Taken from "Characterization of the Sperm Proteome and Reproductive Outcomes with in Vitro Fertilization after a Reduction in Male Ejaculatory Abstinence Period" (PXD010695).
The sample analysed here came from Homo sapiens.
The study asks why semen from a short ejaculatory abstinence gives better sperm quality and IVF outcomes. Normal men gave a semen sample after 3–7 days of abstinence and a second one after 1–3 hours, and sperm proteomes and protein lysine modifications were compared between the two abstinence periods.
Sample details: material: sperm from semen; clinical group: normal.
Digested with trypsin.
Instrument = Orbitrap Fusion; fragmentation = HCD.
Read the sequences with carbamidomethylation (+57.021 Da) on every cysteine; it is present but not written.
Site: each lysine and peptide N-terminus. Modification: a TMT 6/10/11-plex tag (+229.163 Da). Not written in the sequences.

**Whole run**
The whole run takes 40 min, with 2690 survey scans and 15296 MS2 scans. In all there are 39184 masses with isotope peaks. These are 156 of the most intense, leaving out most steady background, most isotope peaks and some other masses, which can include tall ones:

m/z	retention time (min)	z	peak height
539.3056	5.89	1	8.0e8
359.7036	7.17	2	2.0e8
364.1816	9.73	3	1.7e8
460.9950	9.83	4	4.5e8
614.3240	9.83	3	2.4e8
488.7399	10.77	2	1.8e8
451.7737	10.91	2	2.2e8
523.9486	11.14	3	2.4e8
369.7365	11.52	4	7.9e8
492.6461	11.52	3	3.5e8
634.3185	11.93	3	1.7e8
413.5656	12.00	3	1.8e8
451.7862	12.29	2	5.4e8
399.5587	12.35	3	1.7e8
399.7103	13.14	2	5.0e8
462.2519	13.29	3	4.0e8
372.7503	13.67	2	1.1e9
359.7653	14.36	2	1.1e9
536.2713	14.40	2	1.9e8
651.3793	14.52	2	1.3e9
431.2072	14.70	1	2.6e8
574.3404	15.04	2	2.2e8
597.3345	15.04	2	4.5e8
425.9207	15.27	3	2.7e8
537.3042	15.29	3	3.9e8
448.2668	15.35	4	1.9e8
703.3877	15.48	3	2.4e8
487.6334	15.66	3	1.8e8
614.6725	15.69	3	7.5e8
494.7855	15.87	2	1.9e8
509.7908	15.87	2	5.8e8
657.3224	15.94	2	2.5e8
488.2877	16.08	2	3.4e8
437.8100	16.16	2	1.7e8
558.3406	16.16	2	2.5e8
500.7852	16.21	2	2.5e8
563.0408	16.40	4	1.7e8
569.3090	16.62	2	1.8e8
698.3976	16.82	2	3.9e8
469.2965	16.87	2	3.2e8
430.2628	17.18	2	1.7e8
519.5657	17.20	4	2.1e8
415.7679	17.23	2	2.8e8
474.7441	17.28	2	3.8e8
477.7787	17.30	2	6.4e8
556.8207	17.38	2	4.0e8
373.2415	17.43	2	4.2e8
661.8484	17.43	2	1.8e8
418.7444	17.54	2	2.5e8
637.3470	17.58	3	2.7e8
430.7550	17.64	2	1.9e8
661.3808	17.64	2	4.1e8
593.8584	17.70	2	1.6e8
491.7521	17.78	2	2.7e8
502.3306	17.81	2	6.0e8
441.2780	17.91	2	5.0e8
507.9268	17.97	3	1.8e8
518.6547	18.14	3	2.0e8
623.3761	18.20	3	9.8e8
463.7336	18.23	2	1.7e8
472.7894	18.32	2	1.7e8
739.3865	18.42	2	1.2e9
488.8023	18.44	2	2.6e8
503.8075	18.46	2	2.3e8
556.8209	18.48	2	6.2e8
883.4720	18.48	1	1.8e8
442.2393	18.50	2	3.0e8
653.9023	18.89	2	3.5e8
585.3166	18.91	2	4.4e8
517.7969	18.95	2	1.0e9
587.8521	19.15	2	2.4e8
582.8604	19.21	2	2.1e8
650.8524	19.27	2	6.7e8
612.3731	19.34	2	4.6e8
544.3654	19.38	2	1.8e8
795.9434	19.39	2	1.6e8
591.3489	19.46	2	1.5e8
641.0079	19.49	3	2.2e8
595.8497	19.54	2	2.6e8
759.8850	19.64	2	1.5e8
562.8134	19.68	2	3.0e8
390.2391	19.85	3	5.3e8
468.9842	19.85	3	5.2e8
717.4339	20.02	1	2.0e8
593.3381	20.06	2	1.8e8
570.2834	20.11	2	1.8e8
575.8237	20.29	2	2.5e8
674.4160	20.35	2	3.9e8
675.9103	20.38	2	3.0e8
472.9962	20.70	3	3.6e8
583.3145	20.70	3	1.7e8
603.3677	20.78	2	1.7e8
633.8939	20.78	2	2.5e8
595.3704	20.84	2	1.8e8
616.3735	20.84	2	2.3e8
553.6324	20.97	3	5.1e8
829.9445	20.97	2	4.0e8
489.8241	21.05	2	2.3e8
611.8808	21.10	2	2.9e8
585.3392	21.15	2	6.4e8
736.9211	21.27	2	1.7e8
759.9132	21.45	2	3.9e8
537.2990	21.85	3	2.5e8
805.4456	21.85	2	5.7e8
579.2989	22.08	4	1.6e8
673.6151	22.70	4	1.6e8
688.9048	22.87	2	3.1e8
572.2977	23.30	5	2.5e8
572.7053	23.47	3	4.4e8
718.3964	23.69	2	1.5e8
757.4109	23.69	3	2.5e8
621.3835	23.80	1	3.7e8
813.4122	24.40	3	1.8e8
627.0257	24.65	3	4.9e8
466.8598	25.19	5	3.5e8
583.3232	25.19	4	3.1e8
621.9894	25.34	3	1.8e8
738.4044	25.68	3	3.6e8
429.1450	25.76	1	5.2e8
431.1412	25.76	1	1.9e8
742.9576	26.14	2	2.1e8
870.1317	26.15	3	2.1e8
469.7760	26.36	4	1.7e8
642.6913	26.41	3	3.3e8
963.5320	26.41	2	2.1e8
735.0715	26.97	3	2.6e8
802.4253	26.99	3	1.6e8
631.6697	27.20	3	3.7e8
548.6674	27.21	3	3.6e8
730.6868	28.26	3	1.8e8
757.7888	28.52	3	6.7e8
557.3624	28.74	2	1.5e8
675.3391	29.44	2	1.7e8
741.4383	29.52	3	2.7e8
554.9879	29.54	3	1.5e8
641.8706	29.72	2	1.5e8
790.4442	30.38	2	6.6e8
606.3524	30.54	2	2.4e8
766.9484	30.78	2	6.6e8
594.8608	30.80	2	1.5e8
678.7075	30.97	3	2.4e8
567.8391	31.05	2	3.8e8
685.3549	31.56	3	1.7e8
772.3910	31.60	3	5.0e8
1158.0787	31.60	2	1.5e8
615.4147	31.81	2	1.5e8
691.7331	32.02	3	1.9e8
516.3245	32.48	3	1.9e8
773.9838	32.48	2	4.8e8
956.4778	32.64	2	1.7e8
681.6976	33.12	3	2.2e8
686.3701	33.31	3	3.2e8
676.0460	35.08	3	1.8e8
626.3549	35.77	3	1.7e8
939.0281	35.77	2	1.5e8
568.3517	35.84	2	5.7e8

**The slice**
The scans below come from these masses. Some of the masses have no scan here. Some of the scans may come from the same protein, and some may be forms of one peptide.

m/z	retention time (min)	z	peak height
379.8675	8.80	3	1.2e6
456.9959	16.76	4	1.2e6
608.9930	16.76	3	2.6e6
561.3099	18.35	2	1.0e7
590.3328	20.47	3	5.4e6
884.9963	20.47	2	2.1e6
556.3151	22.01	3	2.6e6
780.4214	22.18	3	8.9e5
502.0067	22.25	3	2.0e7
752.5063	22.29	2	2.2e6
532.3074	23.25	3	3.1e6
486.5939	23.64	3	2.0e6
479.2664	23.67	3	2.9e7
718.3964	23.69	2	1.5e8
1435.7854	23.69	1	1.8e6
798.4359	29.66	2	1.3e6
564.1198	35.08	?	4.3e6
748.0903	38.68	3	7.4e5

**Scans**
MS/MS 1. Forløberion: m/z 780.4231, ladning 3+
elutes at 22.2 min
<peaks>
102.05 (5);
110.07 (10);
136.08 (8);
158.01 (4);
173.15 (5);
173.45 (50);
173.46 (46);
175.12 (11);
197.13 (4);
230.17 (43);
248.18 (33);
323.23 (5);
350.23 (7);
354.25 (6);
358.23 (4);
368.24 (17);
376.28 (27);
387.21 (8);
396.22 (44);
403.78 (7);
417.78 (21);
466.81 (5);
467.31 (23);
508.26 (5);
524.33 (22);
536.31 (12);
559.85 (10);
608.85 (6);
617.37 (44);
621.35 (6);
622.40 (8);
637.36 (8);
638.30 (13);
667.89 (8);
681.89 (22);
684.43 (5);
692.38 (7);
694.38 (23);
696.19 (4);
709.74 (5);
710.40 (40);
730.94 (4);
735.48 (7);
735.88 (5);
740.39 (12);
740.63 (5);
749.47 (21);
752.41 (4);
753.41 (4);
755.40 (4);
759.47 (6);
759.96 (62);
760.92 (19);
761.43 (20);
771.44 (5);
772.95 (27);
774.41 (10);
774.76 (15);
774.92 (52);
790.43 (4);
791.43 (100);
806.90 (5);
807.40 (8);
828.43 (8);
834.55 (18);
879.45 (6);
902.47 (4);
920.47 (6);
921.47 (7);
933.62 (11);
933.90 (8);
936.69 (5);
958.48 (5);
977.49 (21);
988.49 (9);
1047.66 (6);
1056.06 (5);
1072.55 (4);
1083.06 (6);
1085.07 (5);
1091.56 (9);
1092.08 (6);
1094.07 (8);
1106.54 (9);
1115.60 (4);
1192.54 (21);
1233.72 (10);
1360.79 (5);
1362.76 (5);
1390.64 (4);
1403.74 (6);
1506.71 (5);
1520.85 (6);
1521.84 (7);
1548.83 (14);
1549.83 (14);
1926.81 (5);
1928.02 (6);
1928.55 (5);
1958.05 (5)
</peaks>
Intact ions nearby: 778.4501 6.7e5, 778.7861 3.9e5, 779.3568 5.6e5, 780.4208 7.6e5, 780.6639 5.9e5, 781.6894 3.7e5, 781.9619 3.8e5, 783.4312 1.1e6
Best hit: no peptide assigned

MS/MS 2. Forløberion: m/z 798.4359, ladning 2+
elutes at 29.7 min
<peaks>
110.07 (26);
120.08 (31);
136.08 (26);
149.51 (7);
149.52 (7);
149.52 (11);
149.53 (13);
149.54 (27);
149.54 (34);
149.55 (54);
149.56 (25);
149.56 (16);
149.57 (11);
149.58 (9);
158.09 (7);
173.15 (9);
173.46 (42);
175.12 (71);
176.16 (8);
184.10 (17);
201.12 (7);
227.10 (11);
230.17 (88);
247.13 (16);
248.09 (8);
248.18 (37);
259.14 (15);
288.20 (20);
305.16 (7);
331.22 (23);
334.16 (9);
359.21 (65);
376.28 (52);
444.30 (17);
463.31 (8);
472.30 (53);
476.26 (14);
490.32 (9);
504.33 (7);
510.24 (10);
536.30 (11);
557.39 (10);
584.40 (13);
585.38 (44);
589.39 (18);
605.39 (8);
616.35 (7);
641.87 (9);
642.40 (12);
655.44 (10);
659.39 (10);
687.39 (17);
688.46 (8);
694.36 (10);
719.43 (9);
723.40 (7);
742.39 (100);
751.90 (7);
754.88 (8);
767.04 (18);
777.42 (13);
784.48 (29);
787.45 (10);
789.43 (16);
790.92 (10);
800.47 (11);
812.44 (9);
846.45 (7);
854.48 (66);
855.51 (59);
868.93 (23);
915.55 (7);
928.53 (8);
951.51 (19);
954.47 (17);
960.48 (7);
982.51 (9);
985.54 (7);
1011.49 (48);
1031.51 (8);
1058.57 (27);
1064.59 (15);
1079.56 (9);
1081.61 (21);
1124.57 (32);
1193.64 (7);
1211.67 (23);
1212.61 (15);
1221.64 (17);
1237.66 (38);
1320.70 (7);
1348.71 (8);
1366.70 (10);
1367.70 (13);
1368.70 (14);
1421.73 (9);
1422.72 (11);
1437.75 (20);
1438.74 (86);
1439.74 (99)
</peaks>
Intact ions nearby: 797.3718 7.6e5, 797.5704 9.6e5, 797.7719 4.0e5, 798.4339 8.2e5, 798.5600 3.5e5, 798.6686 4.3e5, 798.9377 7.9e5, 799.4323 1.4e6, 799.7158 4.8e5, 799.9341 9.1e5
Best hit: ELLGPDFGYVTR [99%]
From: Protein-arginine deiminase type-2 (PADI2, Q9Y2J8)
Fragment annotation: y1 = 175.12 | y6 = 742.39 | y8 = 954.47 | y9 = 1011.49 | y10 = 1124.57 | y11 = 1237.66 | b1 = 359.21 | b2 = 472.30 | b3 = 585.38 | b4 = 642.40 | b6 = 854.48 | b8 = 1058.57 | b9 = 1221.64 | b10 = 1320.70 | y1-NH3 = 158.09 | y2-NH3 = 259.14 | a1 = 331.22 | a2 = 444.30 | a3 = 557.39 | a9 = 1193.64 | prec-H2O++ = 789.43 | imm F = 120.08 | imm Y = 136.08 | intact tag = 230.17

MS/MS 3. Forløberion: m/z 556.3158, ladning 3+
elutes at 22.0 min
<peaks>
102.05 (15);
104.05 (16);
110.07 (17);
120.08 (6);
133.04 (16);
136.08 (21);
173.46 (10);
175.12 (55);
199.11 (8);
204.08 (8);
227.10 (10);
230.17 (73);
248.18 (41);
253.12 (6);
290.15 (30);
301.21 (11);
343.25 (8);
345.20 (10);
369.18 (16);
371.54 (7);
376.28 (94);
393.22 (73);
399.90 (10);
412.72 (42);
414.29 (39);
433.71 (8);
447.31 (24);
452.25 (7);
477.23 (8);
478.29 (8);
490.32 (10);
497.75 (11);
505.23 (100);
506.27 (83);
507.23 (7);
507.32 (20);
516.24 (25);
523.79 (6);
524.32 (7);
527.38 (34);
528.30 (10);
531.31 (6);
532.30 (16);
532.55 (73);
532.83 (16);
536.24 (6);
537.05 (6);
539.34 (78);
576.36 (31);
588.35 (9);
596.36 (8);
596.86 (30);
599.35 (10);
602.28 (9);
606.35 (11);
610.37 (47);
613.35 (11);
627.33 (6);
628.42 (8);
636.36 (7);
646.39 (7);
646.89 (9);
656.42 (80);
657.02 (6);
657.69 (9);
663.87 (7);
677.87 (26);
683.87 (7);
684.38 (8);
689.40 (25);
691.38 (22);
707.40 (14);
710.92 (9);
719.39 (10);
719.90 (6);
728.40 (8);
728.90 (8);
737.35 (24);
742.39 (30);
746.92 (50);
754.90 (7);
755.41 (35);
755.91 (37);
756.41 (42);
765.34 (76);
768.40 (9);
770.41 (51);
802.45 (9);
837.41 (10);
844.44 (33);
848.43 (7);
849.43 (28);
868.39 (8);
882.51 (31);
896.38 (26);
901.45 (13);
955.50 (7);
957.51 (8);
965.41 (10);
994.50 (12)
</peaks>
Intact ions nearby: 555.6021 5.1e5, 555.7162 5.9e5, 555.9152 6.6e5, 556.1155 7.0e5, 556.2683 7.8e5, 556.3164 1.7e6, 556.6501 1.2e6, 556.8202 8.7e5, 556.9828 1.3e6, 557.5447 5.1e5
Best hit: ALLEPELRPEDR [99%]
From: EEF1A lysine methyltransferase 4 (EEF1AKMT4, P0DPD7) (or a close relative)
Fragment annotation: y1 = 175.12 | y2 = 290.15 | y4 = 516.24 | y6++ = 393.22 | y8++ = 506.27 | y10++ = 627.33 | y11++ = 683.87 | b1 = 301.21 | b2 = 414.29 | b3 = 527.38 | b4 = 656.42 | b6 = 882.51 | b8++ = 576.36 | b10++ = 689.40 | b11++ = 746.92 | y6-NH3 = 768.40 | y8-NH3 = 994.50 | y8-NH3++ = 497.75 | a4 = 628.42 | imm E = 102.05 | intact tag = 230.17 | y11++ isotope = 684.38

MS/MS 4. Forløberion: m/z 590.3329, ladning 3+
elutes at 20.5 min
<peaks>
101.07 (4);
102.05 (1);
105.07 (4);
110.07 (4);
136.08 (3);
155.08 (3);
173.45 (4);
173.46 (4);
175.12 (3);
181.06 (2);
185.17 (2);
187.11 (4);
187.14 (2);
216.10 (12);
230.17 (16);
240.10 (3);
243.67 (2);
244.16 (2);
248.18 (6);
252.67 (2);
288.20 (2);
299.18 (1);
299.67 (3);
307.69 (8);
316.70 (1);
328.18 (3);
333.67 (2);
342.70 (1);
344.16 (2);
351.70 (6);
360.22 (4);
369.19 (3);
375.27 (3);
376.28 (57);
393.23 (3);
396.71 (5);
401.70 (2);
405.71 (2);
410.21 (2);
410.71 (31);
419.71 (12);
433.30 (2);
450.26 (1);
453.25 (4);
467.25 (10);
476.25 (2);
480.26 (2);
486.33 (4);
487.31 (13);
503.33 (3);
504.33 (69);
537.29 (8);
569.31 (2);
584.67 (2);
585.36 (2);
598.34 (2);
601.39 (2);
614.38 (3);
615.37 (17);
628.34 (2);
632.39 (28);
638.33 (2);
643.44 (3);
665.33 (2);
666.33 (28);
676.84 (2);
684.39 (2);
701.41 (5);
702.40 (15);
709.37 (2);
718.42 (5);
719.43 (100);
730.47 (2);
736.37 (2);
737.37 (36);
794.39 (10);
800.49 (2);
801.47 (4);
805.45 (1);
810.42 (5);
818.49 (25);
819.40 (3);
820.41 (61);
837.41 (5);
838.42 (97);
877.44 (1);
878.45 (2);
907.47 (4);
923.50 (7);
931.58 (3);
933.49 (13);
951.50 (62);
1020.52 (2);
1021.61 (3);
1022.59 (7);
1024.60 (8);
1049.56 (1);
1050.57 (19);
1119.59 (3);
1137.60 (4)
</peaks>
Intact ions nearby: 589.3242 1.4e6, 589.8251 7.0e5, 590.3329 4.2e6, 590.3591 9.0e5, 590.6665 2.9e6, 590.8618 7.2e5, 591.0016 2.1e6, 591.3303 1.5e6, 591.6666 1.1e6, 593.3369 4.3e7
Best hit: YSGEATLVSQQK [99%]
From: Outer dynein arm-docking complex subunit 3 (ODAD3, A5D8V7)
Fragment annotation: y1 = 376.28 | y2 = 504.33 | y2++ = 252.67 | y3 = 632.39 | y3++ = 316.70 | y4 = 719.43 | y4++ = 360.22 | y5 = 818.49 | y6 = 931.58 | b1 = 393.23 | b2 = 480.26 | b3 = 537.29 | b4 = 666.33 | b5 = 737.37 | b6 = 838.42 | b7 = 951.50 | b8 = 1050.57 | b9 = 1137.60 | y2-H2O = 486.33 | y2-NH3 = 487.31 | y2-NH3++ = 244.16 | y3-H2O = 614.38 | y3-NH3 = 615.37 | y4-H2O = 701.41 | y4-NH3 = 702.40 | y4-NH3++ = 351.70 | y5-H2O = 800.49 | y5-NH3 = 801.47 | b6-H2O = 820.41 | b7-H2O = 933.49 | b9-H2O = 1119.59 | a4 = 638.33 | a5 = 709.37 | a6 = 810.42 | a7 = 923.50 | int VS = 187.11 | int SQ = 216.10 | int SQQ = 344.16 | imm Q = 101.07 | imm E = 102.05 | imm Y = 136.08 | intact tag = 230.17

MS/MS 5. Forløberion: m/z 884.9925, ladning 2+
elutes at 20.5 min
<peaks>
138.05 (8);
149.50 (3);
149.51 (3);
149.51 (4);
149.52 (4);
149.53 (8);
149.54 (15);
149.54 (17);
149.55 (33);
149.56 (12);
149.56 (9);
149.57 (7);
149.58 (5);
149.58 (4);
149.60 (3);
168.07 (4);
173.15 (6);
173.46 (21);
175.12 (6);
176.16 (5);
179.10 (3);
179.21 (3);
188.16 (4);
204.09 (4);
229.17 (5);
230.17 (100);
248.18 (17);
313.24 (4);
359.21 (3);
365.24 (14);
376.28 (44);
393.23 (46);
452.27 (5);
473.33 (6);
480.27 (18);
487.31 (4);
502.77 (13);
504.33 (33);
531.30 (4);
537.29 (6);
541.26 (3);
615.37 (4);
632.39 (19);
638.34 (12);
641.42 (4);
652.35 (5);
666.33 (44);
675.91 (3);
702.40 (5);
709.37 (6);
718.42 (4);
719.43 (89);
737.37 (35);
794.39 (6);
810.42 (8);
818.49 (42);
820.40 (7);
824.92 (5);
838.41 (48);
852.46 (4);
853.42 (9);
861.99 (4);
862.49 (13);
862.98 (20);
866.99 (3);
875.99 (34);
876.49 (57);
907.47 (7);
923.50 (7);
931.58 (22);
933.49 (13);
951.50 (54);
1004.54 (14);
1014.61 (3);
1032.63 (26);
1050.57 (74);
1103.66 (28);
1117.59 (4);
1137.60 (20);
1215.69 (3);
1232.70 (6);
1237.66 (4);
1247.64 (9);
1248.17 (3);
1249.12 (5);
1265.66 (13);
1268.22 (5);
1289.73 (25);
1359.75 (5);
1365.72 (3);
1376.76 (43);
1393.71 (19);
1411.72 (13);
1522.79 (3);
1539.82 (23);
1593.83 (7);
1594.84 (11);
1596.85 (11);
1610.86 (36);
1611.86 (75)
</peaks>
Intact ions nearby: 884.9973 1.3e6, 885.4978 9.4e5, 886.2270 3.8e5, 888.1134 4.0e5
The same neutral mass as scan 4, at another charge and at about the same time. The peaks in common include that scan's b8, b9, y1, y2, y3, y4, y5 and y6.
Best hit: YSGEATLVSQQK [99%]
From: Outer dynein arm-docking complex subunit 3 (ODAD3, A5D8V7)
Fragment annotation: y1 = 376.28 | y2 = 504.33 | y3 = 632.39 | y4 = 719.43 | y5 = 818.49 | y6 = 931.58 | y7 = 1032.63 | y8 = 1103.66 | y9 = 1232.70 | y10 = 1289.73 | y11 = 1376.76 | b1 = 393.23 | b2 = 480.27 | b3 = 537.29 | b4 = 666.33 | b5 = 737.37 | b6 = 838.41 | b7 = 951.50 | b8 = 1050.57 | b9 = 1137.60 | b10 = 1265.66 | b11 = 1393.71 | y2-NH3 = 487.31 | y3-NH3 = 615.37 | y4-NH3 = 702.40 | y7-H2O = 1014.61 | y9-NH3 = 1215.69 | b6-H2O = 820.40 | b7-H2O = 933.49 | b10-H2O = 1247.64 | a1 = 365.24 | a2 = 452.27 | a4 = 638.34 | a5 = 709.37 | a6 = 810.42 | a7 = 923.50 | a10 = 1237.66 | a11 = 1365.72 | prec-H2O++ = 875.99 | prec-NH3++ = 876.49 | intact tag = 230.17

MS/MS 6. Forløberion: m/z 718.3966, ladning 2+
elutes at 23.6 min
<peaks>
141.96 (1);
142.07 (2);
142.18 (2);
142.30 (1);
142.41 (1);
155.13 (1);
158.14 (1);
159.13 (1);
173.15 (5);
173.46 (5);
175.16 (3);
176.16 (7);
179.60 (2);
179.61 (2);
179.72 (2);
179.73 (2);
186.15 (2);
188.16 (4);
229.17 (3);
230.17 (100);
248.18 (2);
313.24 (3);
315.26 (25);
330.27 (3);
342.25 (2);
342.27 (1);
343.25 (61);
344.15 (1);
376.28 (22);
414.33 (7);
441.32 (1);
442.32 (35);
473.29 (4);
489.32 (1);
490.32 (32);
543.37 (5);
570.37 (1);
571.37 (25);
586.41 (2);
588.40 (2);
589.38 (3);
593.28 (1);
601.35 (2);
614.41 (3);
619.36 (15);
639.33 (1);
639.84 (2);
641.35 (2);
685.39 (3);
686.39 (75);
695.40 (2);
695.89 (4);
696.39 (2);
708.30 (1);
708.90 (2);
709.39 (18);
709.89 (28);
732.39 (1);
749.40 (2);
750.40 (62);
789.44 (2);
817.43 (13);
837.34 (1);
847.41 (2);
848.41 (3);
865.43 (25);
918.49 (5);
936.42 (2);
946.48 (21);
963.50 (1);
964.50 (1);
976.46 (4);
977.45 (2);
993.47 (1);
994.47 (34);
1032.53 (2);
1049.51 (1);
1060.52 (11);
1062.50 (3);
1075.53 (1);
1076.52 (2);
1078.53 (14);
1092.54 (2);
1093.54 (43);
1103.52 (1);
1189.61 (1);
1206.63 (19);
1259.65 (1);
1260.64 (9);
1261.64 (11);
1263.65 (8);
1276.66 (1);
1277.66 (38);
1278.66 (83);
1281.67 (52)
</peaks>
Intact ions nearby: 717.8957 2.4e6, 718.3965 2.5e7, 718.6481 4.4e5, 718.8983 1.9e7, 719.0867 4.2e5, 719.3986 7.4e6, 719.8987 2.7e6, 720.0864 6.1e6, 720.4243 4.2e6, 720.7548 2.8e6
Best hit: LVEDMENK [99%]
From: F-actin-capping protein subunit beta (CAPZB, P47756)
Fragment annotation: y1 = 376.28 | y2 = 490.32 | y3 = 619.36 | y4 = 750.40 | y5 = 865.43 | y6 = 994.47 | y7 = 1093.54 | b1 = 343.25 | b2 = 442.32 | b3 = 571.37 | b4 = 686.39 | b5 = 817.43 | b6 = 946.48 | b7 = 1060.52 | y2-NH3 = 473.29 | y3-H2O = 601.35 | y4-H2O = 732.39 | y5-H2O = 847.41 | y5-NH3 = 848.41 | y6-H2O = 976.46 | y6-NH3 = 977.45 | y7-H2O = 1075.53 | y7-NH3 = 1076.52 | a1 = 315.26 | a2 = 414.33 | a3 = 543.37 | a5 = 789.44 | a6 = 918.49 | a7 = 1032.53 | prec-H2O++ = 709.39 | prec-NH3++ = 709.89 | int VED = 344.15 | intact tag = 230.17

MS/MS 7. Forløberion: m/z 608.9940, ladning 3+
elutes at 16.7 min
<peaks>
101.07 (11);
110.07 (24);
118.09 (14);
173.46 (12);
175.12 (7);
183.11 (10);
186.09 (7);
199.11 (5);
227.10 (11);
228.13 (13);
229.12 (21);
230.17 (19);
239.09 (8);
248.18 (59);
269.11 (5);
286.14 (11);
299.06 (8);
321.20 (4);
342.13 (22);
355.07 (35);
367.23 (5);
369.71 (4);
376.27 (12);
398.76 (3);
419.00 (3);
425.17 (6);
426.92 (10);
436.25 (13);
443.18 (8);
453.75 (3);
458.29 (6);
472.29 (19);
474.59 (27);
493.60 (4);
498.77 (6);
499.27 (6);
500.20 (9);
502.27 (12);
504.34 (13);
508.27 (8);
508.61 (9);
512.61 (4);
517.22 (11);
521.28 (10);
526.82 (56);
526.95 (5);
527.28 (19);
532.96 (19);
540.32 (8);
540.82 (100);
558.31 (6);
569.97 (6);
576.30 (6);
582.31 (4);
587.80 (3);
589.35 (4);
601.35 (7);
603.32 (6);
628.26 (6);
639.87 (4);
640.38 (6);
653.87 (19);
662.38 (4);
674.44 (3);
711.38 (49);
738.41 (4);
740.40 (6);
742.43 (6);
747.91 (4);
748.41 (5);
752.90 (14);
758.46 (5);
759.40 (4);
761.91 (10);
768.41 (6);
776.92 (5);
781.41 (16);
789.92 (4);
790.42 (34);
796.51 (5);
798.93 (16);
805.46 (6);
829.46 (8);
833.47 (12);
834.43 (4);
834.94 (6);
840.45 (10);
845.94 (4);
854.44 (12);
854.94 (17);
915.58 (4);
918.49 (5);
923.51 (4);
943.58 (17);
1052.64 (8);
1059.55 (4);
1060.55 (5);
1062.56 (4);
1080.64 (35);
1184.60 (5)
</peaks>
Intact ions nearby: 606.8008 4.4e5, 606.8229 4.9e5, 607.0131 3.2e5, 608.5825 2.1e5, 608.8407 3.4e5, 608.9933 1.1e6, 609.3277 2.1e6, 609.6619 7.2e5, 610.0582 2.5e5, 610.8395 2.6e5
Best hit: NVDLASPEEHQK [90%]
From: Protein PALS1 (PALS1, Q8N3R9)
Fragment annotation: y1 = 376.27 | y2 = 504.34 | y3++ = 321.20 | y6++ = 498.77 | b3 = 558.31 | b5 = 742.43 | b6 = 829.46 | b9 = 1184.60 | prec-NH3+++ = 603.32 | imm Q = 101.07 | imm H = 110.07 | intact tag = 230.17 | y6++ isotope = 499.27

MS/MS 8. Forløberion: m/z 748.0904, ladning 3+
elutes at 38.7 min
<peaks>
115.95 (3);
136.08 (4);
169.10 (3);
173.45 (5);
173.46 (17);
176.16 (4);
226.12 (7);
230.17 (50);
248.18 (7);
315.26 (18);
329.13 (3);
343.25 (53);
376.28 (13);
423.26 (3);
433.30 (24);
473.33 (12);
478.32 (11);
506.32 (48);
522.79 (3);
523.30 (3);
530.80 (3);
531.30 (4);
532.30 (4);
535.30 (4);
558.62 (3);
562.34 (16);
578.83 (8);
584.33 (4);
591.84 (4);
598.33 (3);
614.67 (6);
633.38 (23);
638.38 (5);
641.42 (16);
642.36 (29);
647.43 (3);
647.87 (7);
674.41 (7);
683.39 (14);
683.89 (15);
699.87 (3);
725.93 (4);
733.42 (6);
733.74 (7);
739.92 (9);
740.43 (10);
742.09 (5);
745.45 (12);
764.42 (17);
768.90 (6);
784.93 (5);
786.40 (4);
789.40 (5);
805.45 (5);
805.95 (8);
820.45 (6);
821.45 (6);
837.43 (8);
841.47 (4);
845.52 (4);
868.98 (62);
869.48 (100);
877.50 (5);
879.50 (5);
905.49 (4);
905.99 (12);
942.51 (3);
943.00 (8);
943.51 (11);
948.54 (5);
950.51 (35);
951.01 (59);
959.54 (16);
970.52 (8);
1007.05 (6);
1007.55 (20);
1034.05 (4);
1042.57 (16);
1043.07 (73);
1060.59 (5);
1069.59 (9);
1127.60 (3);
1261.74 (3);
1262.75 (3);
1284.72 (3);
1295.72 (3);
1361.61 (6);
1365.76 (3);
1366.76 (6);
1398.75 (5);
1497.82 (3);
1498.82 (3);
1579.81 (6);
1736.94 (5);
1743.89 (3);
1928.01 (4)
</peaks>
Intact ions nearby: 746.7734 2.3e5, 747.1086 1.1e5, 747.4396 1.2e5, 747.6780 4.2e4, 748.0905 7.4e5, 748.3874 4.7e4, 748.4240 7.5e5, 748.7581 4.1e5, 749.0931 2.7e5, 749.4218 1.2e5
Best hit: none found

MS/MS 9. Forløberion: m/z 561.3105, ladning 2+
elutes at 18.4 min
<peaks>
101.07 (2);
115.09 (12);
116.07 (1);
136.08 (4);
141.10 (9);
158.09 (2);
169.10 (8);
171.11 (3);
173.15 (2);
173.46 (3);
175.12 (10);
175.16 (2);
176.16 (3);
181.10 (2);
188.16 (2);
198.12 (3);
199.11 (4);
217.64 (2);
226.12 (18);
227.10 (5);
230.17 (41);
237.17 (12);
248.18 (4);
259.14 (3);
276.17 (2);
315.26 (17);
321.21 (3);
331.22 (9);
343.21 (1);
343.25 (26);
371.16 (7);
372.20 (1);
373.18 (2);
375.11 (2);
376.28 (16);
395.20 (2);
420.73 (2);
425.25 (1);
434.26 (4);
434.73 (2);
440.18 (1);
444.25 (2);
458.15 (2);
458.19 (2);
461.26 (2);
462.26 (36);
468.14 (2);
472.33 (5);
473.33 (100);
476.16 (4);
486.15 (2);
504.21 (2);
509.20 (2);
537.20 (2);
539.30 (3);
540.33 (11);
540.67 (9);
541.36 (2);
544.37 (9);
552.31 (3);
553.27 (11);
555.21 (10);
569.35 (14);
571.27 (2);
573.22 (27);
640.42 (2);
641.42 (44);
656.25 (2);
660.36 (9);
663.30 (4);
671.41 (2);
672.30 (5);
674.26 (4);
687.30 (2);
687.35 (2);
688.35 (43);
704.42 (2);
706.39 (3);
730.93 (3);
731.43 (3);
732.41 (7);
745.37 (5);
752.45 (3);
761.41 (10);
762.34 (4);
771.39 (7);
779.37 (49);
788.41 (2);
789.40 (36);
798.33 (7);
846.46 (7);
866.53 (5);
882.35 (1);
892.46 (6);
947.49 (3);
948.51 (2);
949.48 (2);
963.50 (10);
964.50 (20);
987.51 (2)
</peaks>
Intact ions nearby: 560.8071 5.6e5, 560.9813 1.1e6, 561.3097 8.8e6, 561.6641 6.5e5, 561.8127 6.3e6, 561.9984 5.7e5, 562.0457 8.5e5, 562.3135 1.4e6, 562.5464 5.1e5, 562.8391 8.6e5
Best hit: LPEYNTR [95%]
From: Outer dynein arm-docking complex subunit 3 (ODAD3, A5D8V7)
Fragment annotation: y1 = 175.12 | y2 = 276.17 | y4 = 553.27 | y6 = 779.37 | b1 = 343.25 | b3 = 569.35 | b4 = 732.41 | b5 = 846.46 | y1-NH3 = 158.09 | y2-NH3 = 259.14 | y3-H2O = 372.20 | y3-NH3 = 373.18 | y6-NH3 = 762.34 | a1 = 315.26 | a3 = 541.36 | a4 = 704.42 | prec-H2O++ = 552.31 | int PEYN = 504.21 | imm Y = 136.08 | intact tag = 230.17

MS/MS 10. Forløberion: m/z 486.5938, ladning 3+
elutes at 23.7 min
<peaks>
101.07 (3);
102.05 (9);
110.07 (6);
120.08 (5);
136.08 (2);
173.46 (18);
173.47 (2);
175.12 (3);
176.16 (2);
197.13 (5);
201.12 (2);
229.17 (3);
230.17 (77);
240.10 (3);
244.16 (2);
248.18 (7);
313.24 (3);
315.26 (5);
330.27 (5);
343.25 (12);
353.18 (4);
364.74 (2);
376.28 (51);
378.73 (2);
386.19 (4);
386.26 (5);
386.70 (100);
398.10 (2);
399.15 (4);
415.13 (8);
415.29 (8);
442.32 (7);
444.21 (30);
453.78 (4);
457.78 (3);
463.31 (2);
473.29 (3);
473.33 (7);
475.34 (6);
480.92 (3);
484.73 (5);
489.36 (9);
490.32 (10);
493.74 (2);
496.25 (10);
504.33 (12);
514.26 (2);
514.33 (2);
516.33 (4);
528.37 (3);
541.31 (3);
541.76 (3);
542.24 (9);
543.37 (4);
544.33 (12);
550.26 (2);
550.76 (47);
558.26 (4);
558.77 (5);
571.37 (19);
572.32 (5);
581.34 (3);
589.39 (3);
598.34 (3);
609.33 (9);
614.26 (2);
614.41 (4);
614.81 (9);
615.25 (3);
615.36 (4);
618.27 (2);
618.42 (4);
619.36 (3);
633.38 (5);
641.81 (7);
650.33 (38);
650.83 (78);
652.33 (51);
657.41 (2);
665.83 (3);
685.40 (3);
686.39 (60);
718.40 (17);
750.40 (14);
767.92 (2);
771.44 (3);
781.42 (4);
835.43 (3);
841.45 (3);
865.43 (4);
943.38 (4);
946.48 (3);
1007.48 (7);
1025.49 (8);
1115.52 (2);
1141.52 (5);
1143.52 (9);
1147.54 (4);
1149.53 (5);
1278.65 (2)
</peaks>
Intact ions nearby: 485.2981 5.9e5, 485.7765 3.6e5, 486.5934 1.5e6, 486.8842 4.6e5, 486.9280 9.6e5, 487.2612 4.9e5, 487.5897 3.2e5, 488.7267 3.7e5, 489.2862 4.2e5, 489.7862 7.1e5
Relative to scan 6, this peptide measures about 21.98 Da heavier. Recurring here: that scan's b1, b2, b3, b4, y1 and y2. Shifted by that mass: scan 6's y7 to 1115.52.
Best hit: LVEDMENK, carrying a sodium ion in place of a proton (+21.982 Da) at an undetermined site [90%]
From: F-actin-capping protein subunit beta (CAPZB, P47756)
Fragment annotation: y1 = 376.28 | y2 = 490.32 | y4++ = 386.70 | y5++ = 444.21 | y7 = 1115.52 | y7++ = 558.26 | b1 = 343.25 | b2 = 442.32 | b3 = 571.37 | b4 = 686.39 | y2-NH3 = 473.29 | a1 = 315.26 | a3 = 543.37 | prec-NH3+++ = 480.92 | int DME[Cation:Na] = 398.10 | imm E = 102.05 | intact tag = 230.17 | y7++ isotope = 558.77

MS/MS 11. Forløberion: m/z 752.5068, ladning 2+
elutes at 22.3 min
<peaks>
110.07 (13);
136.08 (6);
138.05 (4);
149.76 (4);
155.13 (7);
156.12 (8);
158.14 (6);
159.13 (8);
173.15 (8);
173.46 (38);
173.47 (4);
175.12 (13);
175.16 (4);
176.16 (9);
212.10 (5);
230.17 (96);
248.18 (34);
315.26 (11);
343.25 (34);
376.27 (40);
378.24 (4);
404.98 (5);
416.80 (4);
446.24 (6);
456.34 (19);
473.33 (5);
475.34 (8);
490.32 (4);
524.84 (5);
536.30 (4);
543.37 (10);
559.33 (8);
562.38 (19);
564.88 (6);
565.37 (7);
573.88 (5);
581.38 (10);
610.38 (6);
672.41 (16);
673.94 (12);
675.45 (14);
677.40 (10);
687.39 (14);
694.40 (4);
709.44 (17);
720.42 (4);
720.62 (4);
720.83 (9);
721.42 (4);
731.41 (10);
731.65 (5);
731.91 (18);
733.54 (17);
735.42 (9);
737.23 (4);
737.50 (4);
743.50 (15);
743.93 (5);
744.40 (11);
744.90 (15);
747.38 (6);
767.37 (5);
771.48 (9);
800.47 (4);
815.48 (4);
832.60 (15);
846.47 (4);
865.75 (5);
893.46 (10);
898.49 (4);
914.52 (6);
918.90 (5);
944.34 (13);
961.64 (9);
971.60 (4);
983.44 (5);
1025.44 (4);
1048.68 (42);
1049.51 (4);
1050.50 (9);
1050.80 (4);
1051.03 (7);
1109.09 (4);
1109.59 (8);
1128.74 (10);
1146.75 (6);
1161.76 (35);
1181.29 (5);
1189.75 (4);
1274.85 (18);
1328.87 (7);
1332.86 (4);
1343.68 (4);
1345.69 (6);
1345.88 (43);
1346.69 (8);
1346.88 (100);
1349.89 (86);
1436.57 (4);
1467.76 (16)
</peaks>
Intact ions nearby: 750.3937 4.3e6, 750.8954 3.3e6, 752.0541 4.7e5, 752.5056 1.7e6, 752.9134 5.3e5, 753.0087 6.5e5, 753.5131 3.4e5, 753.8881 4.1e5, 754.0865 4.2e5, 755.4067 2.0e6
Best hit: LLSEVKK [99%]
From: Beta-centractin (ACTR1B, P42025) (or a close relative)
Fragment annotation: y1 = 376.27 | y2 = 733.54 | y3 = 832.60 | y4 = 961.64 | y5 = 1048.68 | y5++ = 524.84 | y6 = 1161.76 | y6++ = 581.38 | b1 = 343.25 | b2 = 456.34 | b3 = 543.37 | b4 = 672.41 | b5 = 771.48 | b6 = 1128.74 | b6++ = 564.88 | a1 = 315.26 | prec-H2O++ = 743.50 | intact tag = 230.17 | b6++ isotope = 565.37

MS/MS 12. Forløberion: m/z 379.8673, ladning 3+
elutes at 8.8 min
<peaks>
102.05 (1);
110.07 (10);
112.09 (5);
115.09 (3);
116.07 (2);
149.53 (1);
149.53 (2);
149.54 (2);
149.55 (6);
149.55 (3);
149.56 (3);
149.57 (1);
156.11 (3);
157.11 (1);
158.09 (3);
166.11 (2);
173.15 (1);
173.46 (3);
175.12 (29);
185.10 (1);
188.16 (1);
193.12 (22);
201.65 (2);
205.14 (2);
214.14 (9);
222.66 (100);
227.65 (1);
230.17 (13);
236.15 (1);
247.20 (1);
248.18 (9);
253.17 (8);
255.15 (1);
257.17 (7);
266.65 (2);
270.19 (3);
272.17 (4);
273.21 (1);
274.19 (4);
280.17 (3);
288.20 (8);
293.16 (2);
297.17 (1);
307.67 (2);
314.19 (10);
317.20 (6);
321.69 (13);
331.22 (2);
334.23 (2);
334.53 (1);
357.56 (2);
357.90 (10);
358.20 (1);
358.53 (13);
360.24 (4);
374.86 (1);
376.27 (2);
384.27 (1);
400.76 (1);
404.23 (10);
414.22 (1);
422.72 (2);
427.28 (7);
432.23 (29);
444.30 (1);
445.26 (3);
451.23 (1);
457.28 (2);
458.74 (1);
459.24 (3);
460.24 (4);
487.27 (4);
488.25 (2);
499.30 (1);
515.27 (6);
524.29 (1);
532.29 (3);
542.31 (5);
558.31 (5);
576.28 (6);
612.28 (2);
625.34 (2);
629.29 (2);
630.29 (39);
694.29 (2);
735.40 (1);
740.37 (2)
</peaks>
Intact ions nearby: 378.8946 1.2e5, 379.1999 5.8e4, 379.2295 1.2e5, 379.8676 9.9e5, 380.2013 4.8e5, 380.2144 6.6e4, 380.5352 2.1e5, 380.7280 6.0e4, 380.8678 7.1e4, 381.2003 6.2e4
Best hit: SDM[Oxidation]DLRR [99%]
From: Beta-centractin (ACTR1B, P42025) (or a close relative)
Fragment annotation: y1 = 175.12 | y2 = 331.22 | y2++ = 166.11 | y3 = 444.30 | y3++ = 222.66 | y4++ = 280.17 | b1 = 317.20 | b2 = 432.23 | b4 = 694.29 | y1-H2O = 157.11 | y1-NH3 = 158.09 | y2-NH3 = 314.19 | y3-NH3 = 427.28 | y3-NH3++ = 214.14 | y4-NH3 = 542.31 | b2-H2O = 414.22 | b3-CH4SO = 515.27 | b4-CH4SO = 630.29 | a2 = 404.23 | prec-CH4SO+++ = 358.53 | int LR = 270.19 | imm R-NH3 = 112.09 | intact tag = 230.17

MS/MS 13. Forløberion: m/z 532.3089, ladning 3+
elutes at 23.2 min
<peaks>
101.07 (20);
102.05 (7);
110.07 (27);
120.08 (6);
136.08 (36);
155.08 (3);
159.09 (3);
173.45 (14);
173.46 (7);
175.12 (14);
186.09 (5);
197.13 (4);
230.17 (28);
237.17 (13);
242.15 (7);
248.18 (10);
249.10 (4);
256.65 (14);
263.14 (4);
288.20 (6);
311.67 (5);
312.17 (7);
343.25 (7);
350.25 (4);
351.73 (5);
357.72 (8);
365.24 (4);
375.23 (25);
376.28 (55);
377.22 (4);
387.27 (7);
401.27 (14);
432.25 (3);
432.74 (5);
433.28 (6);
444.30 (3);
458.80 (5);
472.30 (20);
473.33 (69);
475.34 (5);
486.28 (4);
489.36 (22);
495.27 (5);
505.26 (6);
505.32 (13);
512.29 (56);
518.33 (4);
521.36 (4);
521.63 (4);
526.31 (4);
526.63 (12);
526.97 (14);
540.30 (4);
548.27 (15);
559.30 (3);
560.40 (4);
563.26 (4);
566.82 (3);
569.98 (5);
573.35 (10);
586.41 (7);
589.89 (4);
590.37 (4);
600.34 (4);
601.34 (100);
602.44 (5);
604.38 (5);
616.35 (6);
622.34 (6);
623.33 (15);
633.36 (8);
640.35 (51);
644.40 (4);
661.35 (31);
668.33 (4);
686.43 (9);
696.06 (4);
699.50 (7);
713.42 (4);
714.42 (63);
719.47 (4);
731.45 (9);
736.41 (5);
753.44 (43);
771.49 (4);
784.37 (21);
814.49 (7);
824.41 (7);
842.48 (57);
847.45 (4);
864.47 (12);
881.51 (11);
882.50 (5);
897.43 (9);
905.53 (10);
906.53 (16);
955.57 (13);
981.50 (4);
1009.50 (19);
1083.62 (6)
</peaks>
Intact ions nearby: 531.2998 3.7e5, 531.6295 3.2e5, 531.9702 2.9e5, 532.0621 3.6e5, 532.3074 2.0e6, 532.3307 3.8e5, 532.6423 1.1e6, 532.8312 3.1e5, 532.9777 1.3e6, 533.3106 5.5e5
Best hit: LEELQLQHSLR [99%]
From: Outer dynein arm-docking complex subunit 3 (ODAD3, A5D8V7)
Fragment annotation: y1 = 175.12 | y2 = 288.20 | y3 = 375.23 | y4 = 512.29 | y4++ = 256.65 | y5 = 640.35 | y6 = 753.44 | y6++ = 377.22 | b1 = 343.25 | b2 = 472.30 | b3 = 601.34 | b4 = 714.42 | b5 = 842.48 | b6 = 955.57 | b7 = 1083.62 | y4-NH3 = 495.27 | y5-H2O = 622.34 | y5-NH3 = 623.33 | y5-H2O++ = 311.67 | y5-NH3++ = 312.17 | y6-NH3 = 736.41 | y7-NH3 = 864.47 | y7-H2O++ = 432.25 | y7-NH3++ = 432.74 | a2 = 444.30 | a3 = 573.35 | a4 = 686.43 | a5 = 814.49 | prec-H2O+++ = 526.31 | prec-NH3+++ = 526.63 | int LQ = 242.15 | imm Q = 101.07 | imm E = 102.05 | imm H = 110.07 | intact tag = 230.17 | prec-NH3+++ isotope = 526.97

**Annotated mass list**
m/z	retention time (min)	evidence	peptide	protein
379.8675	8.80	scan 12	SDM[Oxidation]DLRR	ACTR1B (or a close relative)
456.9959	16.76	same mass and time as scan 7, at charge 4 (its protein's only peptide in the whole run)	NVDLASPEEHQK	PALS1 (rests on one peptide)
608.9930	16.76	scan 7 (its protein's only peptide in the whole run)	NVDLASPEEHQK	PALS1 (rests on one peptide)
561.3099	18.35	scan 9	LPEYNTR	ODAD3
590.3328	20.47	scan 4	YSGEATLVSQQK	ODAD3
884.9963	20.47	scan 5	YSGEATLVSQQK	ODAD3
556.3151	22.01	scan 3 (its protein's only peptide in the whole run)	ALLEPELRPEDR	EEF1AKMT4 (or a close relative) (rests on one peptide)
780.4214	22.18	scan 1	unknown	-
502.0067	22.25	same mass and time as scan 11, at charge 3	LLSEVKK	ACTR1B (or a close relative)
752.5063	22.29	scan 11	LLSEVKK	ACTR1B (or a close relative)
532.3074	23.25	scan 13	LEELQLQHSLR	ODAD3
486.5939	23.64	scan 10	LVEDMENK and a sodium ion in place of a proton (+21.982 Da), position not fixed by the fragments	CAPZB
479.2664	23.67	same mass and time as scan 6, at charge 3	LVEDMENK	CAPZB
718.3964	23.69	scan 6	LVEDMENK	CAPZB
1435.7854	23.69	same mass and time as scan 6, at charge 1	LVEDMENK	CAPZB
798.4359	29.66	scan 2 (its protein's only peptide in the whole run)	ELLGPDFGYVTR	PADI2 (rests on one peptide)
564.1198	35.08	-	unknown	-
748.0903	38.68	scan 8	unknown	-

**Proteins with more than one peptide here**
- Scans 4, 5, 9 and 13: 3 peptides of Outer dynein arm-docking complex subunit 3 (ODAD3, A5D8V7). These scans cover residues 178-188, 418-429 and 539-545 of its 595 residues.
- Scans 11 and 12: 2 peptides of Beta-centractin (ACTR1B, P42025). These scans cover residues 286-292 and 314-320 of its 376 residues. Each could also come from a close relative.